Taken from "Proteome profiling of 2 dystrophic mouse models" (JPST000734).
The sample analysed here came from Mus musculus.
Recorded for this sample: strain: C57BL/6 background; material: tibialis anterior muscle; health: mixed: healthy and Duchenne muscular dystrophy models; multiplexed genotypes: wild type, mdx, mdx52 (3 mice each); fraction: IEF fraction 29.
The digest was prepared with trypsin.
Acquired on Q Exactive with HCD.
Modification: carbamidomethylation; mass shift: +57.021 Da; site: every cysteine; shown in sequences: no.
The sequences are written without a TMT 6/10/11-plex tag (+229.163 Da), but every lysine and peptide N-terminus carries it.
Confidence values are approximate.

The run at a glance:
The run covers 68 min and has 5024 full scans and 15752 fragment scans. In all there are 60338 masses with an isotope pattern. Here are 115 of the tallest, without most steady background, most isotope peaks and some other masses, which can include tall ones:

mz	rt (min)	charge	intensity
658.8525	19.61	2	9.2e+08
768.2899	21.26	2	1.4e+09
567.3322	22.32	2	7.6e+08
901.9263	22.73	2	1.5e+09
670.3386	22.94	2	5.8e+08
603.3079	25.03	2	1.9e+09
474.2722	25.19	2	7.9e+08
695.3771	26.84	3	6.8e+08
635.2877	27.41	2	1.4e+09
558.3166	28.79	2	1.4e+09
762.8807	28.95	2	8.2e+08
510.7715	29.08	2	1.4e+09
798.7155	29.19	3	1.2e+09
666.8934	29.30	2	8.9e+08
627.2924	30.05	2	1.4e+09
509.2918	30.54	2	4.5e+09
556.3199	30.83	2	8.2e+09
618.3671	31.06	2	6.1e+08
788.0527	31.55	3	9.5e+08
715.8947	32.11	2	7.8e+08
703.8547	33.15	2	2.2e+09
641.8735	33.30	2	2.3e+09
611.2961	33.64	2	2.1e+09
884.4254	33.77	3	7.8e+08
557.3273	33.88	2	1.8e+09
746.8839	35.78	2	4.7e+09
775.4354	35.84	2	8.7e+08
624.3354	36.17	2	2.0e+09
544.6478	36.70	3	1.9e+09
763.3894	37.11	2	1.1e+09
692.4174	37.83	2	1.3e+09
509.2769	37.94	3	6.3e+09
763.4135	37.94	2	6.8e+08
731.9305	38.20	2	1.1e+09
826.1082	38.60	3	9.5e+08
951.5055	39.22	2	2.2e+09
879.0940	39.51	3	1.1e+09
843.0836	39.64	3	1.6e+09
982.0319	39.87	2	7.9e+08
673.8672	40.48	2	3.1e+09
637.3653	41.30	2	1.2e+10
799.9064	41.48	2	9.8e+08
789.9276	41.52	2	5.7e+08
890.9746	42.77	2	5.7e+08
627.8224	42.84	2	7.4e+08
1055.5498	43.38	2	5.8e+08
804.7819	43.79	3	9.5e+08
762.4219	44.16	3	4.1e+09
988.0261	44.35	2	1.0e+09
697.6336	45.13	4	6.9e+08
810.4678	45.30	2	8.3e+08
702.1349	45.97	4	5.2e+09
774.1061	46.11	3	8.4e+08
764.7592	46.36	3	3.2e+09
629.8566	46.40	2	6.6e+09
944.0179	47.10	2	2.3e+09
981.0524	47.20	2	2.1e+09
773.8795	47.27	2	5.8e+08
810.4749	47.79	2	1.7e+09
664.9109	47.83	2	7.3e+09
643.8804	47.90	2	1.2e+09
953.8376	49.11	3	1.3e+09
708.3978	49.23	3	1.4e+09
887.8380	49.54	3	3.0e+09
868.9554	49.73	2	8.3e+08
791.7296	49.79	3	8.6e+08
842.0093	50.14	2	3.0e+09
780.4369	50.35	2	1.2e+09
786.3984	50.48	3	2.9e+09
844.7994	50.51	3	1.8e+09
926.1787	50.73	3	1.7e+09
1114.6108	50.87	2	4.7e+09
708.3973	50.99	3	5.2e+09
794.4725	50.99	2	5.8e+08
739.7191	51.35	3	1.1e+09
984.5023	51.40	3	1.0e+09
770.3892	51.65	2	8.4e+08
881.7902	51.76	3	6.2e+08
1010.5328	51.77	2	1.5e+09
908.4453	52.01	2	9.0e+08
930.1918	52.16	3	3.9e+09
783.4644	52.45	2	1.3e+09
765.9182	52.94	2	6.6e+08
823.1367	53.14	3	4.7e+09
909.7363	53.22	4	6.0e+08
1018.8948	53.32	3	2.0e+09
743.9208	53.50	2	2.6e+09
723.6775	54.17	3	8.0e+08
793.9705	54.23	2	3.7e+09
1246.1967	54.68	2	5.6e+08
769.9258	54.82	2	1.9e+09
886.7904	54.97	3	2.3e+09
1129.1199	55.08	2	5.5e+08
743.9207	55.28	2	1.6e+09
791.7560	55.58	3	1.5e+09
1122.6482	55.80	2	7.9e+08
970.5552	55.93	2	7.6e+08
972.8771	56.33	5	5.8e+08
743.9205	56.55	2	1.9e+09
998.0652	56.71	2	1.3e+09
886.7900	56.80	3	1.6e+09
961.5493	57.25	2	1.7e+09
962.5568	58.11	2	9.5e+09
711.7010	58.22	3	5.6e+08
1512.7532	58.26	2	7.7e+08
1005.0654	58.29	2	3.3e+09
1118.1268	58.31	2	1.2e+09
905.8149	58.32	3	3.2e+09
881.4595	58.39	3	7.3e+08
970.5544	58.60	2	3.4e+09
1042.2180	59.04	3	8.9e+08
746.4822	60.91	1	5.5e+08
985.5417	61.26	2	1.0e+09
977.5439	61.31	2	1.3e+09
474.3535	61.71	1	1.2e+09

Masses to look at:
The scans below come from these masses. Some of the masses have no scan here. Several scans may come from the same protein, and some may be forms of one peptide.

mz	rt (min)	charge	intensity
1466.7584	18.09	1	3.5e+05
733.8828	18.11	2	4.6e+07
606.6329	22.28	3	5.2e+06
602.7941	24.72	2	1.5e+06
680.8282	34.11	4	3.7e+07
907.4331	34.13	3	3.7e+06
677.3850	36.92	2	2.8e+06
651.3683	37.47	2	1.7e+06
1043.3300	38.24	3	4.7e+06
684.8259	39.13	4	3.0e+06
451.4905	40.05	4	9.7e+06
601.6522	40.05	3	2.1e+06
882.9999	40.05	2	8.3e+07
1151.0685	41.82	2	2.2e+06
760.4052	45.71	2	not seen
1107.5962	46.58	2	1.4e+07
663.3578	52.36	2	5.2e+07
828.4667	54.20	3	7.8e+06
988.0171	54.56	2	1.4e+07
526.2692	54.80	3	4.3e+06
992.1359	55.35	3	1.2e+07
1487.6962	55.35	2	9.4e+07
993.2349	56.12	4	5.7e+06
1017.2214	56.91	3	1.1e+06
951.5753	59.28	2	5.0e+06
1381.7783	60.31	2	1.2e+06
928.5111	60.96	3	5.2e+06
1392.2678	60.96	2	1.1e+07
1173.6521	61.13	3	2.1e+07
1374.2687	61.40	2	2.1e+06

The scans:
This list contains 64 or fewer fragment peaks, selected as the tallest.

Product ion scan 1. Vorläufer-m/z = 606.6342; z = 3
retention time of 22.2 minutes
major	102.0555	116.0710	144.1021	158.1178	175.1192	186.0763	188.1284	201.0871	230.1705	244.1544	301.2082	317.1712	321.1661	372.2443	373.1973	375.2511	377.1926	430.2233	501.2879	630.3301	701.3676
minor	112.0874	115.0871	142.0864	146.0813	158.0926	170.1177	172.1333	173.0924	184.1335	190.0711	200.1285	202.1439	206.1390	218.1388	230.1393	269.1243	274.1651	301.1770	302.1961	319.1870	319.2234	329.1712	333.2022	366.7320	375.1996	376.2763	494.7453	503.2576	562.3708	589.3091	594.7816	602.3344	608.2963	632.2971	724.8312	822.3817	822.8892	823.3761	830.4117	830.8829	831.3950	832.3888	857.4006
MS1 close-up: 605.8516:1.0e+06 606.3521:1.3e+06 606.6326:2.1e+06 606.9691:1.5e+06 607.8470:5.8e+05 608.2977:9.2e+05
Fragment assignments: 175.1192: y1, 375.1996: y3, 503.2576: y4, 632.2971: y5, 430.2233: y7++, 494.7453: y8++, 594.7816: y10++, 301.2082: b1, 372.2443: b2, 501.2879: b3, 630.3301: b4, 701.3676: b5, 830.4117: b6, 158.0926: y1-NH3, 602.3344: a4, 102.0555: Imm-E, 112.0874: Imm-R-NH3, 230.1705: intact tag
Suggested sequence: AAEEAEEAREQAER (confident)

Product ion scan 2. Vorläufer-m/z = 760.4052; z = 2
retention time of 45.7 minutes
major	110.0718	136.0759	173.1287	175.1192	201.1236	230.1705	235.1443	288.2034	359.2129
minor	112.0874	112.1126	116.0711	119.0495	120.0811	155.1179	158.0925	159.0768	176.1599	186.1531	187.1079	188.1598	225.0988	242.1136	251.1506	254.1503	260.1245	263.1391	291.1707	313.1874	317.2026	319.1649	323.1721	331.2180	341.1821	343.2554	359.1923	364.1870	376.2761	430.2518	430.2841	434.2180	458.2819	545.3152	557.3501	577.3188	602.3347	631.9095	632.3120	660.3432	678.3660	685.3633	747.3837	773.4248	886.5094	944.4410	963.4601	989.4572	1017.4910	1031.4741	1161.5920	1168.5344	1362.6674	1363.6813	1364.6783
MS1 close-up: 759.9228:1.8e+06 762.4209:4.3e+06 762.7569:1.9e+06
Fragment assignments: 175.1192: y1, 434.2180: y3, 747.3837: y6, 963.4601: y8, 1161.5920: y10, 359.2129: b1, 458.2819: b2, 557.3501: b3, 773.4248: b5, 886.5094: b6, 158.0925: y1-NH3, 331.2180: a1, 430.2841: a2, 112.0874: Imm-R-NH3, 230.1705: intact tag
Suggested sequence: EVVSELAECVR (confident)

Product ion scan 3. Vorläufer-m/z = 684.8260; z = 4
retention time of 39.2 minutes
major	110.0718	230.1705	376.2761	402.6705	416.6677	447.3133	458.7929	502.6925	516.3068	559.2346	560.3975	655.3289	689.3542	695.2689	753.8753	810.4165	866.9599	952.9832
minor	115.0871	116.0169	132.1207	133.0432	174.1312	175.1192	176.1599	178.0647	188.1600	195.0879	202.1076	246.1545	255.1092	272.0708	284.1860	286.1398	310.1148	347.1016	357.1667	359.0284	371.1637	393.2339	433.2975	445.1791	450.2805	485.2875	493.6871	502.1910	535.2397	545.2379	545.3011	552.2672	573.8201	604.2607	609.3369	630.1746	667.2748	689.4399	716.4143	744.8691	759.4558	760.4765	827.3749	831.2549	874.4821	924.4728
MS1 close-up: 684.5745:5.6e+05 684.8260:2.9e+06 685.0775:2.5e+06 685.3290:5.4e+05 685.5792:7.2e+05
Fragment assignments: none
Suggested sequence: no confident match

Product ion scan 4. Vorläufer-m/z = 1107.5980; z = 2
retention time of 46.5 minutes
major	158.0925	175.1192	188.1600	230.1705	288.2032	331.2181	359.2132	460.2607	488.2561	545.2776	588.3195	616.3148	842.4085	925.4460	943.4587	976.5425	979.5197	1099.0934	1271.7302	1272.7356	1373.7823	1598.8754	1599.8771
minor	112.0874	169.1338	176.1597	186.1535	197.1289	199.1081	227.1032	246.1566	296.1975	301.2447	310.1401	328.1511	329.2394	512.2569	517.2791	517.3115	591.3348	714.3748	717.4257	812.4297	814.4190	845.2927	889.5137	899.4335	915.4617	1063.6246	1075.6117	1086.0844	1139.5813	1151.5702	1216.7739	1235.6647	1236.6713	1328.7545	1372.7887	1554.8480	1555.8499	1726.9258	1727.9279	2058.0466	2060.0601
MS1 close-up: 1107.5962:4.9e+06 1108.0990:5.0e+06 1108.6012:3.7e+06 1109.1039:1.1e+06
Fragment assignments: 175.1192: y1, 246.1566: y2, 517.3115: y5, 717.4257: y7, 889.5137: y9, 976.5425: y10, 1075.6117: y11, 1271.7302: y13, 1372.7887: y14, 1598.8754: y16, 1726.9258: y18, 359.2132: b1, 488.2561: b2, 545.2776: b3, 616.3148: b4, 842.4085: b6, 943.4587: b7, 1139.5813: b9, 158.0925: y1-NH3, 925.4460: b7-H2O, 331.2181: a1, 460.2607: a2, 517.2791: a3, 588.3195: a4, 814.4190: a6, 915.4617: a7, 169.1338: internal-PV-CO, 197.1289: internal-PV, 199.1081: internal-TP, 227.1032: internal-PE, 296.1975: internal-PVV, 310.1401: internal-PET-H2O, 328.1511: internal-PET, 112.0874: Imm-R-NH3, 230.1705: intact tag, 1272.7356: y13 M+1, 1373.7823: y14 M+1, 1599.8771: y16 M+1, 1727.9279: y18 M+1
Suggested sequence: EEGAPETPVVSATTVGTLAR (confident)

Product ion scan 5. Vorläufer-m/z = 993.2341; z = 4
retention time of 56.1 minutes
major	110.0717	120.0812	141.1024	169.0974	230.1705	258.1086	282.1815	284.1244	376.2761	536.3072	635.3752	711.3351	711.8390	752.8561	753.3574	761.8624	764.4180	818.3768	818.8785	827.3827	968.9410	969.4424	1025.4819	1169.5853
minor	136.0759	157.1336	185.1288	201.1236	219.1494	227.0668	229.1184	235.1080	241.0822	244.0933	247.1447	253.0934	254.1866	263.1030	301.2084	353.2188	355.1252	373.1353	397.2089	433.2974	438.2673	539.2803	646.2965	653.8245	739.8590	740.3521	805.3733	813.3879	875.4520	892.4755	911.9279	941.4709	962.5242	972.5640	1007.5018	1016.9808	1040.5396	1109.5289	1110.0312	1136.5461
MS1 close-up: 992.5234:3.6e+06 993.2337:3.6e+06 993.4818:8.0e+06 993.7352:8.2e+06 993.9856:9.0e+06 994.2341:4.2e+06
Fragment assignments: 376.2761: y1, 536.3072: y2, 635.3752: y3, 764.4180: y4, 892.4755: y5, 1007.5018: y6, 1136.5461: y7, 301.2084: b1, 438.2673: b2, 941.4709: b6, 1040.5396: b7, 1169.5853: b8, 653.8245: b9++, 711.3351: b10++, 761.8624: b11++, 827.3827: b12++, 968.9410: b15++, 646.2965: b15+++, 1025.4819: b16++, 1109.5289: b18++, 875.4520: y5-NH3, 740.3521: y10-H2O++, 752.8561: b11-H2O++, 818.3768: b12-H2O++, 141.1024: internal-PA-CO, 157.1336: internal-AI-CO, 169.0974: internal-PA, 185.1288: internal-AI, 201.1236: internal-LS, 219.1494: internal-FV-CO, 229.1184: internal-VE, 235.1080: internal-DF-CO, 244.0933: internal-DQ, 247.1447: internal-FV, 253.0934: internal-HD, 258.1086: internal-QE, 263.1030: internal-DF, 282.1815: internal-LPA, 284.1244: internal-PAD, 353.2188: internal-PAIA, 355.1252: internal-EDQ-H2O, 373.1353: internal-EDQ, 397.2089: internal-PADL, 539.2803: internal-PAIAAD, 110.0717: Imm-H, 120.0812: Imm-F, 230.1705: intact tag, 711.8390: b10++ M+1, 753.3574: b11-H2O++ M+1, 818.8785: b12-H2O++ M+1, 969.4424: b15++ M+1, 1110.0312: b18++ M+1
Suggested sequence: AHCLSE[Methyl]VEHDTMPADLPAIAADFVEDQEVCK (probable)

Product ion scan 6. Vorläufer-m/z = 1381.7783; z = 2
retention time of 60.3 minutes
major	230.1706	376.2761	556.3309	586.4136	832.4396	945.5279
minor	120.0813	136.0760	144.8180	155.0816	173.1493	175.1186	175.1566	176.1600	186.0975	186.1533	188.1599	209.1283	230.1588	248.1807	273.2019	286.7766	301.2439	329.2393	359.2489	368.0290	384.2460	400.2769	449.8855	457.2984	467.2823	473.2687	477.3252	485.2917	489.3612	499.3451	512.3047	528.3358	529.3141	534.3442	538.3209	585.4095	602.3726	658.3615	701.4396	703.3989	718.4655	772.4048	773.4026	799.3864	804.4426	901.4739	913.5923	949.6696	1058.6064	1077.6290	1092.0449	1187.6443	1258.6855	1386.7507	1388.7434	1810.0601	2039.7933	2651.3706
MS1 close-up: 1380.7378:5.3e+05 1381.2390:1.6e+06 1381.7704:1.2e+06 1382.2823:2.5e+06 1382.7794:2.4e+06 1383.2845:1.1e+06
Fragment assignments: 376.2761: y1, 489.3612: y2, 586.4136: y3, 701.4396: y4, 913.5923: y6, 384.2460: b2, 485.2917: b3, 556.3309: b4, 703.3989: b5, 832.4396: b6, 945.5279: b7, 1058.6064: b8, 1187.6443: b9, 1258.6855: b10, 1386.7507: b11, 359.2489: y1-NH3, 467.2823: b3-H2O, 538.3209: b4-H2O, 457.2984: a3, 528.3358: a4, 804.4426: a6, 120.0813: Imm-F, 136.0760: Imm-Y, 230.1706: intact tag
Suggested sequence: PGTAFELLEAQAATGYVIDPIK (confident)

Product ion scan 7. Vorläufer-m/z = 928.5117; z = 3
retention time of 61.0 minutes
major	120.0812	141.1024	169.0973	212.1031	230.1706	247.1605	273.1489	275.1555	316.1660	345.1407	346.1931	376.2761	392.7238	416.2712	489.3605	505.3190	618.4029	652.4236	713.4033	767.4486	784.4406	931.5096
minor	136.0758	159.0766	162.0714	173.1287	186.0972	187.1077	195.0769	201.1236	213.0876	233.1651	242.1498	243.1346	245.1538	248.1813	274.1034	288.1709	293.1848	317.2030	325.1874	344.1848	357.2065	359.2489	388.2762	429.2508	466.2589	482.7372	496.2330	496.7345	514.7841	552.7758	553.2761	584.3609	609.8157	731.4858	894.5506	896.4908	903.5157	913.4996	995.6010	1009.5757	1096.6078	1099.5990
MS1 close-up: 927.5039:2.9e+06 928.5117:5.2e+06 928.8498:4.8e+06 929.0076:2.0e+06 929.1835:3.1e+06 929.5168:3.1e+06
Fragment assignments: 376.2761: y1, 489.3605: y2, 652.4236: y3, 767.4486: y4, 896.4908: y5, 1009.5757: y6, 1096.6078: y7, 317.2030: b1, 416.2712: b2, 584.3609: b4, 713.4033: b5, 784.4406: b6, 931.5096: b7, 1099.5990: b9, 359.2489: y1-NH3, 913.4996: b7-H2O, 388.2762: a2, 903.5157: a7, 141.1024: internal-PA-CO, 169.0973: internal-PA, 173.1287: internal-TV-CO, 187.1077: internal-VS, 201.1236: internal-TV, 242.1498: internal-LQ, 243.1346: internal-LE, 316.1660: internal-AFP, 429.2508: internal-PAFL, 120.0812: Imm-F, 136.0758: Imm-Y, 230.1706: intact tag
Suggested sequence: SVPAEAFPAFLQTVSLEDYLK (confident)

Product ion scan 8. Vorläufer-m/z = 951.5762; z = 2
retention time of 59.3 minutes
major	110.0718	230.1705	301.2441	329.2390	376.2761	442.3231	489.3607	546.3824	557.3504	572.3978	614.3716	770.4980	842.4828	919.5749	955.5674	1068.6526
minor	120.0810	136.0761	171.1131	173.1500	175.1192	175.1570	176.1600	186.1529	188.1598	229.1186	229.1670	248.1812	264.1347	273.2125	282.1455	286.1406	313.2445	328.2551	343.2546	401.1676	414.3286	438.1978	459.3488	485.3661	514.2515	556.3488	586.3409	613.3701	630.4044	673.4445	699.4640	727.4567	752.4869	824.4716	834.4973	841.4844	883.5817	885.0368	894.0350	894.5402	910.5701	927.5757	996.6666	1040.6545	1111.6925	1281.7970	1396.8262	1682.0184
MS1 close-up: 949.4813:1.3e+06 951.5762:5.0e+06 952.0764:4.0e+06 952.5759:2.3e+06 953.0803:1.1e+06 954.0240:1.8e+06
Fragment assignments: 376.2761: y1, 489.3607: y2, 834.4973: y5, 329.2390: b1, 442.3231: b2, 557.3504: b3, 614.3716: b4, 727.4567: b5, 842.4828: b6, 955.5674: b7, 1068.6526: b8, 572.3978: y3-CH4SO, 673.4445: y4-CH4SO, 770.4980: y5-CH4SO, 883.5817: y6-CH4SO, 996.6666: y7-CH4SO, 1111.6925: y8-CH4SO, 1281.7970: y10-CH4SO, 1396.8262: y11-CH4SO, 824.4716: b6-H2O, 301.2441: a1, 414.3286: a2, 699.4640: a5, 927.5757: a7, 1040.6545: a8, 919.5749: precursor-CH4SO++, 171.1131: internal-GL, 229.1186: internal-ID, 286.1406: internal-IDG, 401.1676: internal-DGLD, 230.1705: intact tag
Suggested sequence: VIDGLDLLPTM[Oxidation]LK (confident)

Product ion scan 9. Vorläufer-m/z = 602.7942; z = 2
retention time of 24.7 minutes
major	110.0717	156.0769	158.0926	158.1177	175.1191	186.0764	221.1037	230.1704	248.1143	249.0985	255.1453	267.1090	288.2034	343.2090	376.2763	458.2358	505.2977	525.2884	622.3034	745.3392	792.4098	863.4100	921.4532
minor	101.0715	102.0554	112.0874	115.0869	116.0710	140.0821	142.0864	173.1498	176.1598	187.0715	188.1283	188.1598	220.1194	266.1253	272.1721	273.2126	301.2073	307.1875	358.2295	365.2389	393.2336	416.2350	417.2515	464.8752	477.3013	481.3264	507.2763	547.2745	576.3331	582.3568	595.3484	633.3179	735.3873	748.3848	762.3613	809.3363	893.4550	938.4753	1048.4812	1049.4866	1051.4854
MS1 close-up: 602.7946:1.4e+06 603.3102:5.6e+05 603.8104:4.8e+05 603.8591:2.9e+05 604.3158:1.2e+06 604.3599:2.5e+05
Fragment assignments: 156.0769: y1, 393.2336: b1, 507.2763: b2, 622.3034: b3, 735.3873: b4, 792.4098: b5, 921.4532: b6, 266.1253: y2-H2O, 267.1090: y2-NH3, 365.2389: a1, 893.4550: a6, 101.0715: Imm-Q, 102.0554: Imm-E, 110.0717: Imm-H, 230.1704: intact tag
Suggested sequence: YNDLGEQH (confident)

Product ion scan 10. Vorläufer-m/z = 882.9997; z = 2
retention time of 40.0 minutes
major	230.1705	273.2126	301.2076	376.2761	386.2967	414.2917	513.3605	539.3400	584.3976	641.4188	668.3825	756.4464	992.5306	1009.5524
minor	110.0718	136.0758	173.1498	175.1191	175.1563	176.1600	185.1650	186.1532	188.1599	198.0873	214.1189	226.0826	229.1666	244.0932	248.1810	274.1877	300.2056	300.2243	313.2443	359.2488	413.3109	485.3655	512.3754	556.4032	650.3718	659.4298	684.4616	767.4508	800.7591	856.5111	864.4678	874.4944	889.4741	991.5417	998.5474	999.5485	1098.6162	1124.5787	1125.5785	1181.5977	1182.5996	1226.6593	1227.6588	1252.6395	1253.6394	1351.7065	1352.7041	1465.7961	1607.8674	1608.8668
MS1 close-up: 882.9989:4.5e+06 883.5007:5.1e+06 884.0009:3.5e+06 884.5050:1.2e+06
Fragment assignments: 376.2761: y1, 539.3400: y2, 668.3825: y3, 767.4508: y4, 1009.5524: y6, 1124.5787: y7, 1181.5977: y8, 1252.6395: y9, 1351.7065: y10, 301.2076: b1, 414.2917: b2, 513.3605: b3, 584.3976: b4, 641.4188: b5, 756.4464: b6, 998.5474: b8, 1226.6593: b10, 359.2488: y1-NH3, 650.3718: y3-H2O, 864.4678: y5-NH3, 991.5417: y6-H2O, 992.5306: y6-NH3, 273.2126: a1, 386.2967: a2, 485.3655: a3, 556.4032: a4, 874.4944: precursor-NH3++, 214.1189: internal-NV, 244.0932: internal-DQ, 136.0758: Imm-Y, 230.1705: intact tag, 999.5485: b8 M+1, 1125.5785: y7 M+1, 1182.5996: y8 M+1, 1227.6588: b10 M+1, 1253.6394: y9 M+1
Suggested sequence: AIVAGDQNVEYK (confident)

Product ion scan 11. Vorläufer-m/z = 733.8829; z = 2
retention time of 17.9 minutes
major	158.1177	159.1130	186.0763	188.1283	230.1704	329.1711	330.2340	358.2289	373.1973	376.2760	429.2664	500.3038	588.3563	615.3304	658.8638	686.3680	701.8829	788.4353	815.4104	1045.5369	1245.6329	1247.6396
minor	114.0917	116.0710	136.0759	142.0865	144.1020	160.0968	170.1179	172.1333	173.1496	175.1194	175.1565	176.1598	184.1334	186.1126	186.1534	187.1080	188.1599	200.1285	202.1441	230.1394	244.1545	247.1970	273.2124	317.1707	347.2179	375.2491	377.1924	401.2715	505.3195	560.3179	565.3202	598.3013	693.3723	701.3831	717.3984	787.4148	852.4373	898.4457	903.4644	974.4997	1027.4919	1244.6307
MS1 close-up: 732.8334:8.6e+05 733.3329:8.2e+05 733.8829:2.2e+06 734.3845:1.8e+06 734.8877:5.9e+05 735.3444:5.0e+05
Fragment assignments: 376.2760: y1, 505.3195: y2, 852.4373: y5, 358.2289: b1, 429.2664: b2, 500.3038: b3, 615.3304: b4, 686.3680: b5, 815.4104: b6, 588.3563: y3-CH4SO, 717.3984: y4-CH4SO, 788.4353: y5-CH4SO, 903.4644: y6-CH4SO, 974.4997: y7-CH4SO, 1045.5369: y8-CH4SO, 598.3013: b4-NH3, 898.4457: b7-CH4SO, 1027.4919: b8-CH4SO, 330.2340: a1, 401.2715: a2, 787.4148: a6, 701.8829: precursor-CH4SO++, 230.1704: intact tag
Suggested sequence: QAADAEM[Oxidation]EK (confident)

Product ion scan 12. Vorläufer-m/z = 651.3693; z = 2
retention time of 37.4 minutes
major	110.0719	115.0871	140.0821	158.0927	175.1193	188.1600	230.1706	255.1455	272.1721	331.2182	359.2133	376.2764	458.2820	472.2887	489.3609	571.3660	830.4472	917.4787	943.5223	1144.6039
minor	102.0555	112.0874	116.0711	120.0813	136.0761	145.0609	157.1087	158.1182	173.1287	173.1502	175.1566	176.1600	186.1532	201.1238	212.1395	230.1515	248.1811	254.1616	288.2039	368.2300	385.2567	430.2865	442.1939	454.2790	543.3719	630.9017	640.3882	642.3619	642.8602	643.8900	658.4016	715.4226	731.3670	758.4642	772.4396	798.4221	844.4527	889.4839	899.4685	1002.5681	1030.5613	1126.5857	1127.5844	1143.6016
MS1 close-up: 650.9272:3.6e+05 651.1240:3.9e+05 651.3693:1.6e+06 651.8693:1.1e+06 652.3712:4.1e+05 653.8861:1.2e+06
Fragment assignments: 175.1193: y1, 272.1721: y2, 385.2567: y3, 472.2887: y4, 731.3670: y7, 844.4527: y8, 943.5223: y9, 359.2133: b1, 458.2820: b2, 571.3660: b3, 658.4016: b4, 715.4226: b5, 830.4472: b6, 917.4787: b7, 1030.5613: b8, 157.1087: y1-H2O, 158.0927: y1-NH3, 254.1616: y2-H2O, 255.1455: y2-NH3, 368.2300: y3-NH3, 454.2790: y4-H2O, 640.3882: b4-H2O, 899.4685: b7-H2O, 331.2182: a1, 430.2865: a2, 543.3719: a3, 889.4839: a7, 1002.5681: a8, 642.3619: precursor-H2O++, 642.8602: precursor-NH3++, 145.0609: internal-SG, 173.1287: internal-LS-CO, 201.1238: internal-LS, 102.0555: Imm-E, 112.0874: Imm-R-NH3, 230.1706: intact tag
Suggested sequence: EVLSGDSLPR (confident)

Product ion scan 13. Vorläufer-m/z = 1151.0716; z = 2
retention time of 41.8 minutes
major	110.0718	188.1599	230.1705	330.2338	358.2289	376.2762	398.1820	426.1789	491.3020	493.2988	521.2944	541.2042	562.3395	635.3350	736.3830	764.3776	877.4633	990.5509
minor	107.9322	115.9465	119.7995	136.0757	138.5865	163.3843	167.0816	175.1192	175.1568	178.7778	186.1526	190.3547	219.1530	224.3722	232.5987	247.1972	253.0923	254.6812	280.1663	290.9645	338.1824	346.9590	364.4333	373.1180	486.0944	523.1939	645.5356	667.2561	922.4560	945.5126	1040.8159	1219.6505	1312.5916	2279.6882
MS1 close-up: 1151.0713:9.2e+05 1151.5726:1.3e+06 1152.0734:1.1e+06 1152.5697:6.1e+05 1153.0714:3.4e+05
Fragment assignments: 376.2762: y1, 491.3020: y2, 562.3395: y3, 922.4560: y6, 358.2289: b1, 521.2944: b2, 635.3350: b3, 764.3776: b4, 877.4633: b5, 990.5509: b6, 1219.6505: b8, 330.2338: a1, 493.2988: a2, 736.3830: a4, 136.0757: Imm-Y, 230.1705: intact tag
Suggested sequence: QYNEILTQCCAEADK (confident)

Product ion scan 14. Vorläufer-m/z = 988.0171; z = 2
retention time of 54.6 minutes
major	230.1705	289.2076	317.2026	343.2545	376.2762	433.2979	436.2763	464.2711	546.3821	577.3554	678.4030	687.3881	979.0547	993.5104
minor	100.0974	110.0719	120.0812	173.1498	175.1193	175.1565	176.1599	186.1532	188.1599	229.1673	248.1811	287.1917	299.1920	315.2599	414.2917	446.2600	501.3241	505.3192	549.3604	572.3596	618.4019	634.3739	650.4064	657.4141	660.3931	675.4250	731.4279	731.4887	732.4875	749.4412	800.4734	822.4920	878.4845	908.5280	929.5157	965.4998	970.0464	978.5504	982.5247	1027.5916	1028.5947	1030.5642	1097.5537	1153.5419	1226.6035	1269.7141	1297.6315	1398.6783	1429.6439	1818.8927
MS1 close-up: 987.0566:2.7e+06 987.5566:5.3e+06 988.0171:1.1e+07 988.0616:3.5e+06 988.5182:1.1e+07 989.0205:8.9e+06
Fragment assignments: 376.2762: y1, 433.2979: y2, 546.3821: y3, 675.4250: y4, 822.4920: y5, 982.5247: y6, 1097.5537: y7, 1226.6035: y8, 1297.6315: y9, 1398.6783: y10, 317.2026: b1, 464.2711: b2, 577.3554: b3, 678.4030: b4, 749.4412: b5, 878.4845: b6, 993.5104: b7, 1153.5419: b8, 1429.6439: b10, 657.4141: y4-H2O, 965.4998: y6-NH3, 446.2600: b2-H2O, 660.3931: b4-H2O, 731.4279: b5-H2O, 289.2076: a1, 436.2763: a2, 549.3604: a3, 650.4064: a4, 120.0812: Imm-F, 230.1705: intact tag
Suggested sequence: SFLTAEDCFELGK (confident)

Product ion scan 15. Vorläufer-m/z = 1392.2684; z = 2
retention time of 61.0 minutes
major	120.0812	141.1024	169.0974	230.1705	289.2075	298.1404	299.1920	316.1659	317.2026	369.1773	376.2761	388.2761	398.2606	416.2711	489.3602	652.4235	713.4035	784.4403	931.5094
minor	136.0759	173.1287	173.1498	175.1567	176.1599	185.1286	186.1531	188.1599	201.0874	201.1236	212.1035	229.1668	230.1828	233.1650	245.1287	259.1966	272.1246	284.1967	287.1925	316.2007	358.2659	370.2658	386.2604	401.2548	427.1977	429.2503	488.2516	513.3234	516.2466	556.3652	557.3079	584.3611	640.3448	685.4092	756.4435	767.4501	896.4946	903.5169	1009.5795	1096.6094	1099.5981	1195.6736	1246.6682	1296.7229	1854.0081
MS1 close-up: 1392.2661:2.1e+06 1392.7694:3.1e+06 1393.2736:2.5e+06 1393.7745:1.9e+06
Same neutral mass as scan 7, in a different charge state and at about the same time. The peaks in common include scan 7's b9, y1, y2, y3, y4, y5, y6 and y7.
Fragment assignments: 376.2761: y1, 489.3602: y2, 652.4235: y3, 767.4501: y4, 896.4946: y5, 1009.5795: y6, 1096.6094: y7, 1195.6736: y8, 1296.7229: y9, 317.2026: b1, 416.2711: b2, 513.3234: b3, 584.3611: b4, 713.4035: b5, 784.4403: b6, 931.5094: b7, 1099.5981: b9, 1246.6682: b10, 358.2659: y1-H2O, 398.2606: b2-H2O, 289.2075: a1, 388.2761: a2, 556.3652: a4, 685.4092: a5, 756.4435: a6, 903.5169: a7, 141.1024: internal-PA-CO, 169.0974: internal-PA, 173.1287: internal-TV-CO, 201.0874: internal-AE, 201.1236: internal-TV, 245.1287: internal-FP, 272.1246: internal-AEA, 298.1404: internal-PAE, 316.1659: internal-AFP, 369.1773: internal-PAEA, 429.2503: internal-PAFL, 516.2466: internal-PAEAF, 557.3079: internal-PAFLQ, 120.0812: Imm-F, 136.0759: Imm-Y, 230.1705: intact tag
Suggested sequence: SVPAEAFPAFLQTVSLEDYLK (confident)

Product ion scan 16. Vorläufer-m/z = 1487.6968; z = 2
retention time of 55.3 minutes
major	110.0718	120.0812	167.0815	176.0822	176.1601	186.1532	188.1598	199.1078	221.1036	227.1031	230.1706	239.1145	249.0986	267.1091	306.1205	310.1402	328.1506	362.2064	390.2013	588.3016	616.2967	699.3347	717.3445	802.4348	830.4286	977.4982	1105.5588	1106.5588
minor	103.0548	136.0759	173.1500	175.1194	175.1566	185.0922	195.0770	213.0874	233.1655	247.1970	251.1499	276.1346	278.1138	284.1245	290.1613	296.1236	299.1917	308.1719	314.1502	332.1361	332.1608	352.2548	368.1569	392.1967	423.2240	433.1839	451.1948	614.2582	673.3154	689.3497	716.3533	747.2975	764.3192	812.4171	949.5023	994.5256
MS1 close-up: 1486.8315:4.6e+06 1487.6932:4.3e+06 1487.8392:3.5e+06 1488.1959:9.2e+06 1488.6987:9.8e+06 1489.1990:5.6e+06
Fragment assignments: 296.1236: y2, 764.3192: y6, 390.2013: b1, 616.2967: b3, 717.3445: b4, 830.4286: b5, 977.4982: b6, 1105.5588: b7, 278.1138: y2-H2O, 747.2975: y6-NH3, 699.3347: b4-H2O, 812.4171: b5-H2O, 362.2064: a1, 588.3016: a3, 689.3497: a4, 802.4348: a5, 949.5023: a6, 167.0815: internal-PS-H2O, 185.0922: internal-PS, 199.1078: internal-PE-CO, 227.1031: internal-PE, 239.1145: internal-HE-CO, 249.0986: internal-HE-H2O, 251.1499: internal-IH, 267.1091: internal-HE, 276.1346: internal-FQ, 308.1719: internal-GIH, 310.1402: internal-PET-H2O, 314.1502: internal-PSF-H2O, 328.1506: internal-PET, 332.1608: internal-PSF, 368.1569: internal-HET, 110.0718: Imm-H, 120.0812: Imm-F, 136.0759: Imm-Y, 230.1706: intact tag, 1106.5588: b7 M+1
Suggested sequence: CPETLFQPSFIGM[Oxidation]ESAGIHETTYN (probable)

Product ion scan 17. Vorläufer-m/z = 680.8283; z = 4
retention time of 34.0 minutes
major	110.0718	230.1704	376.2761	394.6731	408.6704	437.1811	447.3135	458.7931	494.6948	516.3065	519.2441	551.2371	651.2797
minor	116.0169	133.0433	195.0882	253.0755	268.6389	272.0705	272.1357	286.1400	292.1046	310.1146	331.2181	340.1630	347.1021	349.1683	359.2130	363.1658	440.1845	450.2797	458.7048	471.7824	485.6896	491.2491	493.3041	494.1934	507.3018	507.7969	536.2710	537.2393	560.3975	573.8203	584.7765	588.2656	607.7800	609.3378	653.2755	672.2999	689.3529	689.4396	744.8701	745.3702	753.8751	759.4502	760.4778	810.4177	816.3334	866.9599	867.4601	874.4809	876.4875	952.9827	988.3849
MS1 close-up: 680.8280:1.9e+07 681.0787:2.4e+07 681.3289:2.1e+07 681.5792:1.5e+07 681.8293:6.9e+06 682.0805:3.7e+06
Fragment assignments: 376.2761: y1, 447.3135: y2, 560.3975: y3, 689.4396: y4, 760.4778: y5, 458.7931: y6++, 516.3065: y7++, 573.8203: y8++, 609.3378: y9++, 689.3529: y10++, 753.8751: y11++, 810.4177: y12++, 866.9599: y13++, 952.9827: y15++, 359.2130: b1, 519.2441: b2, 816.3334: b4, 408.6704: b4++, 437.1811: b5++, 988.3849: b6, 494.6948: b6++, 551.2371: b7++, 607.7800: b8++, 672.2999: b9++, 450.2797: y6-NH3++, 507.3018: y7-H2O++, 507.7969: y7-NH3++, 744.8701: y11-H2O++, 485.6896: b6-H2O++, 331.2181: a1, 491.2491: a2, 651.2797: a3, 195.0882: internal-HG, 272.1357: internal-DR, 286.1400: internal-GDL, 310.1146: internal-HGD, 347.1021: internal-CAD, 110.0718: Imm-H, 133.0433: Imm-C(cam), 230.1704: intact tag, 745.3702: y11-H2O++ M+1, 867.4601: y13++ M+1
Suggested sequence: ECCHGDLLECADDRAELAK (confident)

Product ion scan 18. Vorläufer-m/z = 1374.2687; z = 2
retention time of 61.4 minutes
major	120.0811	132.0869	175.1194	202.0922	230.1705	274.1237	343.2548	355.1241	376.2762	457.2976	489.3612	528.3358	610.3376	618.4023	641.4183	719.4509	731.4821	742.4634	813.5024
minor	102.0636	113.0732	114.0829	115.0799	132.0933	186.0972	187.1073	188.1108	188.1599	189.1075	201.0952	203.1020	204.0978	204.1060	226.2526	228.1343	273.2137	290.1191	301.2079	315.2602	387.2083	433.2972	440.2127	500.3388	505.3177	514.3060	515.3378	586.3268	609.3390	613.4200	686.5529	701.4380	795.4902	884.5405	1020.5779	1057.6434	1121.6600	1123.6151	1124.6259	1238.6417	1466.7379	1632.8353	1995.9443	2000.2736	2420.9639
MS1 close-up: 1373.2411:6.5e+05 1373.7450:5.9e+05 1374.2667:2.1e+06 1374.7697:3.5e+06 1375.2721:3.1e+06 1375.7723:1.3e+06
Fragment assignments: 376.2762: y1, 489.3612: y2, 719.4509: y4, 1020.5779: y7, 343.2548: b1, 457.2976: b2, 528.3358: b3, 641.4183: b4, 742.4634: b5, 813.5024: b6, 884.5405: b7, 701.4380: y4-H2O, 795.4902: b6-H2O, 315.2602: a1, 500.3388: a3, 613.4200: a4, 387.2083: internal-CLI, 230.1705: intact tag
Suggested sequence: INALTAASEAACLIVSVDETIK (confident)

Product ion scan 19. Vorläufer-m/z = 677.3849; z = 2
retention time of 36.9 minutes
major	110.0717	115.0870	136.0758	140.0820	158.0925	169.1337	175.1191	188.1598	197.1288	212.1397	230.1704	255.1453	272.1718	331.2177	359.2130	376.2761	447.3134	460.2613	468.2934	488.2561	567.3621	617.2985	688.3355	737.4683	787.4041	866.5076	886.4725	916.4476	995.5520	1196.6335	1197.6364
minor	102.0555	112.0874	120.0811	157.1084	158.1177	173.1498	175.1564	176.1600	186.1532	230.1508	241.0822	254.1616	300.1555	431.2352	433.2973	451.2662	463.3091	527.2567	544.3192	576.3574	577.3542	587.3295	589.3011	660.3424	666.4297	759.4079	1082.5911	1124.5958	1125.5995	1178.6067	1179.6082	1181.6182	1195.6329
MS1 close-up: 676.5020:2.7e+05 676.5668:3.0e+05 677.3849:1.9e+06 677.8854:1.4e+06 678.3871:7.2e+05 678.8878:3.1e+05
Fragment assignments: 175.1191: y1, 272.1718: y2, 468.2934: y4, 567.3621: y5, 666.4297: y6, 737.4683: y7, 866.5076: y8, 995.5520: y9, 359.2130: b1, 488.2561: b2, 617.2985: b3, 688.3355: b4, 787.4041: b5, 886.4725: b6, 1082.5911: b8, 157.1084: y1-H2O, 158.0925: y1-NH3, 254.1616: y2-H2O, 255.1453: y2-NH3, 451.2662: y4-NH3, 331.2177: a1, 460.2613: a2, 589.3011: a3, 660.3424: a4, 759.4079: a5, 169.1337: internal-VP-CO, 197.1288: internal-VP, 300.1555: internal-EAV, 102.0555: Imm-E, 112.0874: Imm-R-NH3, 230.1704: intact tag
Suggested sequence: EEEAVVPVPR (confident)

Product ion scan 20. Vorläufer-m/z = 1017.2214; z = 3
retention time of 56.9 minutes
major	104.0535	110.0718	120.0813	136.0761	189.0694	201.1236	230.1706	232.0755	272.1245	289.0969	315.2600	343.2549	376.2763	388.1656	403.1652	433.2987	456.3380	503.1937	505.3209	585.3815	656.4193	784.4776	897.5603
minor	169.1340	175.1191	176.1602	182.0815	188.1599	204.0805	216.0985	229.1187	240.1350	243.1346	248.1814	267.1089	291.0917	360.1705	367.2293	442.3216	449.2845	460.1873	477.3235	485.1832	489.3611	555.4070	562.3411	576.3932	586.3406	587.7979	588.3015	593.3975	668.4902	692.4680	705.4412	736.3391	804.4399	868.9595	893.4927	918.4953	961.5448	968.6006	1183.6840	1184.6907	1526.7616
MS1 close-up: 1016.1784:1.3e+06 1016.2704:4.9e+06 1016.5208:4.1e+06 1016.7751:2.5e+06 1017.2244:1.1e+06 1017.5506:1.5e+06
Fragment assignments: 182.0815: y1, 343.2549: b1, 456.3380: b2, 585.3815: b3, 656.4193: b4, 784.4776: b5, 897.5603: b6, 968.6006: b7, 1183.6840: b10, 315.2600: a1, 216.0985: internal-TGG, 736.3391: internal-PEESHR, 110.0718: Imm-H, 136.0761: Imm-Y, 230.1706: intact tag, 1184.6907: b10 M+1
Suggested sequence: LLEAQIATGGIIDPEESHRLPVEVAY (probable)

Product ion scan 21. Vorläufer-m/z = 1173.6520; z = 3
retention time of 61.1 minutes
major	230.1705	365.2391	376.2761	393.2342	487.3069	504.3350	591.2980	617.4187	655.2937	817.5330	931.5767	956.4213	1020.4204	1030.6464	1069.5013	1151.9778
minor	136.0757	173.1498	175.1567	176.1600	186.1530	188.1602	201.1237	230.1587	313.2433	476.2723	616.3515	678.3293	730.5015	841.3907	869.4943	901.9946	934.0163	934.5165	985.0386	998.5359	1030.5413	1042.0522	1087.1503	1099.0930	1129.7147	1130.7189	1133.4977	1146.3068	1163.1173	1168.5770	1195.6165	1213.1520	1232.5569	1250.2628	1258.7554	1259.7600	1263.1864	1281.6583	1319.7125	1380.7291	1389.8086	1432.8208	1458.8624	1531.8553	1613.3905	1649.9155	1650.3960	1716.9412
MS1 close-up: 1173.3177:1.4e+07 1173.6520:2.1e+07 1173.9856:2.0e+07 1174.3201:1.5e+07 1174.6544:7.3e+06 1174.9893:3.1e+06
Fragment assignments: 376.2761: y1, 504.3350: y2, 617.4187: y3, 730.5015: y4, 817.5330: y5, 931.5767: y6, 1030.6464: y7, 1129.7147: y8, 1258.7554: y9, 1458.8624: y11, 1716.9412: y13, 1087.1503: y15++, 393.2342: b1, 655.2937: b3, 1020.4204: b6, 1133.4977: b7, 1232.5569: b8, 1030.5413: b13++, 487.3069: y2-NH3, 476.2723: b2-CH4SO, 591.2980: b3-CH4SO, 678.3293: b4-CH4SO, 841.3907: b5-CH4SO, 956.4213: b6-CH4SO, 1069.5013: b7-CH4SO, 1168.5770: b8-CH4SO, 1281.6583: b9-CH4SO, 1380.7291: b10-CH4SO, 365.2391: a1, 1151.9778: precursor-CH4SO+++, 201.1237: internal-SL, 616.3515: internal-KEE, 136.0757: Imm-Y, 230.1705: intact tag, 1130.7189: y8 M+1, 1259.7600: y9 M+1
Suggested sequence: YM[Oxidation]DSYDIVLVKEESLEVVNSILQK with an M+1 precursor (confident)

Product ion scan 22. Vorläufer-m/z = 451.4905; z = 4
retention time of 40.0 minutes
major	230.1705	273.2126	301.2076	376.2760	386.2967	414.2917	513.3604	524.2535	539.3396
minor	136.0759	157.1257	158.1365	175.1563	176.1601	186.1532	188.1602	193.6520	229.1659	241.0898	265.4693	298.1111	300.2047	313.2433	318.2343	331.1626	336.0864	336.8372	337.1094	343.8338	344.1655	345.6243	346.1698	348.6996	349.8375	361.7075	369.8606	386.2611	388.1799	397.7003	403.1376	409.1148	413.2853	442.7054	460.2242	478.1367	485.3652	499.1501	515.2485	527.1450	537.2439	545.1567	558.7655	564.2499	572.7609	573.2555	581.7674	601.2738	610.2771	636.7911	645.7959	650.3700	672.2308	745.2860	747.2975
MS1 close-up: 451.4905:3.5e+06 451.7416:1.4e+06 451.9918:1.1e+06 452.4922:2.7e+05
Against scan 10, this peptide measures about 37.95 Da heavier. Shared peaks include scan 10's b1, b2, b3, y1 and y2.
Fragment assignments: 376.2760: y1, 539.3396: y2, 460.2242: y5++, 524.2535: y6++, 581.7674: y7++, 610.2771: y8++, 645.7959: y9++, 301.2076: b1, 414.2917: b2, 513.3604: b3, 515.2485: y6-H2O++, 572.7609: y7-H2O++, 573.2555: y7-NH3++, 601.2738: y8-H2O++, 636.7911: y9-H2O++, 273.2126: a1, 386.2967: a2, 485.3652: a3, 136.0759: Imm-Y, 230.1705: intact tag
Suggested sequence: AIVAGDQNVEYK with a calcium ion in place of two protons (+37.947 Da) (unlocalised) (probable)

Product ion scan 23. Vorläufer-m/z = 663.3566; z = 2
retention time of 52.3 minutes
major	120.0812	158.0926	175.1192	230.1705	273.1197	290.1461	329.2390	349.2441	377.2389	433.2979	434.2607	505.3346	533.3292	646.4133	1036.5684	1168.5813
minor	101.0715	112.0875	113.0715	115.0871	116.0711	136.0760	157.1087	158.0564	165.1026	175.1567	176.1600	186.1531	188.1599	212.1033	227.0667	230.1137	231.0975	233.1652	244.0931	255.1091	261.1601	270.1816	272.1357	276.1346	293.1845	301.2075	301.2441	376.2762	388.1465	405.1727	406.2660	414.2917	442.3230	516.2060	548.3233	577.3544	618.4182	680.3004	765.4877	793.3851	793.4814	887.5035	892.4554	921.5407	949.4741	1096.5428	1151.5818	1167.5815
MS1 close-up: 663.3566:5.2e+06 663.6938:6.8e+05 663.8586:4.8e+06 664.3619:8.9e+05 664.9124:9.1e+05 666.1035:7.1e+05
Fragment assignments: 175.1192: y1, 290.1461: y2, 405.1727: y3, 680.3004: y5, 793.3851: y6, 892.4554: y7, 949.4741: y8, 377.2389: b1, 434.2607: b2, 533.3292: b3, 646.4133: b4, 793.4814: b5, 921.5407: b6, 1036.5684: b7, 157.1087: y1-H2O, 158.0926: y1-NH3, 272.1357: y2-H2O, 273.1197: y2-NH3, 388.1465: y3-NH3, 516.2060: y4-NH3, 349.2441: a1, 406.2660: a2, 505.3346: a3, 618.4182: a4, 765.4877: a5, 233.1652: internal-LF-CO, 244.0931: internal-QD, 261.1601: internal-LF, 270.1816: internal-GVL, 276.1346: internal-FQ, 101.0715: Imm-Q, 112.0875: Imm-R-NH3, 120.0812: Imm-F, 230.1705: intact tag
Suggested sequence: FGVLFQDDR (confident)

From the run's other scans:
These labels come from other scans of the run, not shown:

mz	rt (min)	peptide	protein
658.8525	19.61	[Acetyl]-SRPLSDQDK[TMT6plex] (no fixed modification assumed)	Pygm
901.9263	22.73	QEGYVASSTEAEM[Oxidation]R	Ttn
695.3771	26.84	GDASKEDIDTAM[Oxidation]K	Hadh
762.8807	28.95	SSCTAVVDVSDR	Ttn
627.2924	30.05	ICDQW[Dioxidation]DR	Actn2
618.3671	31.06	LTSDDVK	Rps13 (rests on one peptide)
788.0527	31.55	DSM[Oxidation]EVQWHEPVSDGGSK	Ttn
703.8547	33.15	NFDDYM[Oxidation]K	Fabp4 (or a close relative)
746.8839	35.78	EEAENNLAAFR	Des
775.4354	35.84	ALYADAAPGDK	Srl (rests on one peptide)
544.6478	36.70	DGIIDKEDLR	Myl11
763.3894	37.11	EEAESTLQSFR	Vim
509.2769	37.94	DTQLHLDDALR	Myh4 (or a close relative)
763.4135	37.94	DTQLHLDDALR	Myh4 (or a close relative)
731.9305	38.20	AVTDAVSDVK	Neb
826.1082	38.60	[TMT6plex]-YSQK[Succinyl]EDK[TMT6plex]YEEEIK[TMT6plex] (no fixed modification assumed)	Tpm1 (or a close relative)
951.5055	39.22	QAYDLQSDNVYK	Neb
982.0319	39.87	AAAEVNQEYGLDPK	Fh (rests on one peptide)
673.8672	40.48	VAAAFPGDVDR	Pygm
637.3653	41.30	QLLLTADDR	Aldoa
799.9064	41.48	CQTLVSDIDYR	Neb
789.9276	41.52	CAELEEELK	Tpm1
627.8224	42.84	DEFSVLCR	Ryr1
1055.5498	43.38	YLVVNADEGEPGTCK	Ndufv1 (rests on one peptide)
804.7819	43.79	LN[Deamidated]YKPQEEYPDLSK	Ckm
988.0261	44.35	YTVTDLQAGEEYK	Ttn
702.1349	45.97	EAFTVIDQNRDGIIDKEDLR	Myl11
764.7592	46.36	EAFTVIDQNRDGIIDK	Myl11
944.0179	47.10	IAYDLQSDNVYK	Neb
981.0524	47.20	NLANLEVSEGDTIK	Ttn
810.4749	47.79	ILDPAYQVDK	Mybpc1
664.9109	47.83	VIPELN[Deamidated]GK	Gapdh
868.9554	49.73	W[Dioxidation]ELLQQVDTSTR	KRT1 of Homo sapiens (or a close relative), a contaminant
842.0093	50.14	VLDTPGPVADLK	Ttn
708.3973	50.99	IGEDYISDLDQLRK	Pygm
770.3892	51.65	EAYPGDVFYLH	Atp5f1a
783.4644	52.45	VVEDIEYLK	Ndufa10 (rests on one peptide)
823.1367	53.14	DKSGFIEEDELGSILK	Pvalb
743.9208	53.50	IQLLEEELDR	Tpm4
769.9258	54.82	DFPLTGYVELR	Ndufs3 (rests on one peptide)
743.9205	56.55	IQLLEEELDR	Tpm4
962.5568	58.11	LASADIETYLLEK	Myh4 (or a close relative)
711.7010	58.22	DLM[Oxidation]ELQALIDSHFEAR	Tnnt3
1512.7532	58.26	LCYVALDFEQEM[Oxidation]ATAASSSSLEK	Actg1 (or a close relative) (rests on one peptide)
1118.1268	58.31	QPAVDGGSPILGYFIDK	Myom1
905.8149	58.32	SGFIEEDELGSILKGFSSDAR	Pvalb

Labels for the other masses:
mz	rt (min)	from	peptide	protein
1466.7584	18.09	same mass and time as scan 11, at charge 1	QAADAEM[Oxidation]EK	Plec
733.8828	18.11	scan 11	QAADAEM[Oxidation]EK	Plec
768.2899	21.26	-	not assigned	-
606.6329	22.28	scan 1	AAEEAEEAREQAER	Plec
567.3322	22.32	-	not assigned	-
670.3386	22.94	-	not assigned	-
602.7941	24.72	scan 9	YNDLGEQH	Alb
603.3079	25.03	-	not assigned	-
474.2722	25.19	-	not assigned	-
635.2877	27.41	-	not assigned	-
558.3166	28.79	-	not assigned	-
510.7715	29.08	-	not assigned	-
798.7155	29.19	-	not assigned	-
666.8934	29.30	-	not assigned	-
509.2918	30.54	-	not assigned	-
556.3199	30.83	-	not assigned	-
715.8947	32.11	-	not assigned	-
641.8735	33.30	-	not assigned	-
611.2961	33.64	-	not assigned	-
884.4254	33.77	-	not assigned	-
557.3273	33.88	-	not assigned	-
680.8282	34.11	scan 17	ECCHGDLLECADDRAELAK	Alb
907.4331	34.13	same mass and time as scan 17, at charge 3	ECCHGDLLECADDRAELAK	Alb
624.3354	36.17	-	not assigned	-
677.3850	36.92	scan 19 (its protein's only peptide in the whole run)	EEEAVVPVPR	Nup214 (rests on one peptide)
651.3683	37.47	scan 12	EVLSGDSLPR	Plec
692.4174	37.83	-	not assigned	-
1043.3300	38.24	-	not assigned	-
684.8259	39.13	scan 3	not assigned	-
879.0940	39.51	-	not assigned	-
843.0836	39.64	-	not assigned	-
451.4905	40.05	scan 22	AIVAGDQNVEYK with a calcium ion in place of two protons (+37.947 Da); the site is not settled	Fhl1
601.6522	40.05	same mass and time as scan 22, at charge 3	AIVAGDQNVEYK plus a calcium ion in place of two protons (+37.947 Da), site not determined	Fhl1
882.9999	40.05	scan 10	AIVAGDQNVEYK	Fhl1
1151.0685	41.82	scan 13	QYNEILTQCCAEADK	Alb
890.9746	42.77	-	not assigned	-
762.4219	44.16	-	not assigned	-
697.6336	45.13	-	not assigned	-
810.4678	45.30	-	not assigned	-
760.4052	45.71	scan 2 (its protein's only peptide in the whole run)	EVVSELAECVR	Gemin4 (rests on one peptide)
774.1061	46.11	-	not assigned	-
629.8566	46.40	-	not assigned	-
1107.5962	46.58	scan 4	EEGAPETPVVSATTVGTLAR	Plec
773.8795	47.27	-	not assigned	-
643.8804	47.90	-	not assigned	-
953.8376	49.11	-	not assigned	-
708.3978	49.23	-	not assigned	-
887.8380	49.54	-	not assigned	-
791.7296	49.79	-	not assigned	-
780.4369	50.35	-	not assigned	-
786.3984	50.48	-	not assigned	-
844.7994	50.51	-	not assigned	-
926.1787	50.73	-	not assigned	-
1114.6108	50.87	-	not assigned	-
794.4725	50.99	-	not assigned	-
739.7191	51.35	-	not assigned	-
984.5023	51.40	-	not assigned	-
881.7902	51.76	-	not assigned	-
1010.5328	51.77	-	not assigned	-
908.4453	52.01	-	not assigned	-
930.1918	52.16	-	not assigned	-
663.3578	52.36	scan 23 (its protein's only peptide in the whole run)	FGVLFQDDR	Abracl (rests on one peptide)
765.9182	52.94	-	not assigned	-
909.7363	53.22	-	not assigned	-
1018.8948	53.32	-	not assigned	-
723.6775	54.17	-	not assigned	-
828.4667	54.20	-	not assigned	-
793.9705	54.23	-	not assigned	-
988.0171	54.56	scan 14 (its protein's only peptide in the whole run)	SFLTAEDCFELGK	P4ha1 (rests on one peptide)
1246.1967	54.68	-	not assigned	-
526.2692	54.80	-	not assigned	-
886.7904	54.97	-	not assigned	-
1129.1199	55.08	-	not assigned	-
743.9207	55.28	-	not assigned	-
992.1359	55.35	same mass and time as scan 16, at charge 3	CPETLFQPSFIGM[Oxidation]ESAGIHETTYN	Acta1 (or a close relative)
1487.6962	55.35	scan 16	CPETLFQPSFIGM[Oxidation]ESAGIHETTYN	Acta1 (or a close relative)
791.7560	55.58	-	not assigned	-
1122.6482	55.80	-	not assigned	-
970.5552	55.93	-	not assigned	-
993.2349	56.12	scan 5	AHCLSE[Methyl]VEHDTMPADLPAIAADFVEDQEVCK	Alb
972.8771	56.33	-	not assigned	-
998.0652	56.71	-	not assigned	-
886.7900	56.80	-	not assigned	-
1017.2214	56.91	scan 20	LLEAQIATGGIIDPEESHRLPVEVAY	Plec
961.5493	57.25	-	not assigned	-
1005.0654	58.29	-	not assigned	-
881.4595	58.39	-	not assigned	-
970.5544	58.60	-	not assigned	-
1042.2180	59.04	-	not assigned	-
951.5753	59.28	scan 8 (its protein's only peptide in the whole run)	VIDGLDLLPTM[Oxidation]LK	Galns (rests on one peptide)
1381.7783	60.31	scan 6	PGTAFELLEAQAATGYVIDPIK	Plec
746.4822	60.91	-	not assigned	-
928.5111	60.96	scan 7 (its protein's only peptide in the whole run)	SVPAEAFPAFLQTVSLEDYLK	Ndufaf6 (rests on one peptide)
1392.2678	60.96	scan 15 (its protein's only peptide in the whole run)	SVPAEAFPAFLQTVSLEDYLK	Ndufaf6 (rests on one peptide)
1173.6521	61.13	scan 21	YM[Oxidation]DSYDIVLVKEESLEVVNSILQK with an M+1 precursor	Nt5c3a
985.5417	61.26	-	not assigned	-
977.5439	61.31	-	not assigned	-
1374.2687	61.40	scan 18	INALTAASEAACLIVSVDETIK	Cct7
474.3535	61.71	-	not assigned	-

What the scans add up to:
- Scans 1, 4, 6, 11, 12 and 20: 6 peptides of Plectin (Plec, Q9QXS1). These scans cover residues 152-171, 229-238, 2234-2247, 2306-2314, 4104-4125 and 4186-4211 of its 4691 residues.
- Scans 5, 9, 13 and 17: 4 peptides of Albumin (Alb, P07724). These scans cover residues 35-42, 184-198, 268-286 and 311-341 of its 608 residues.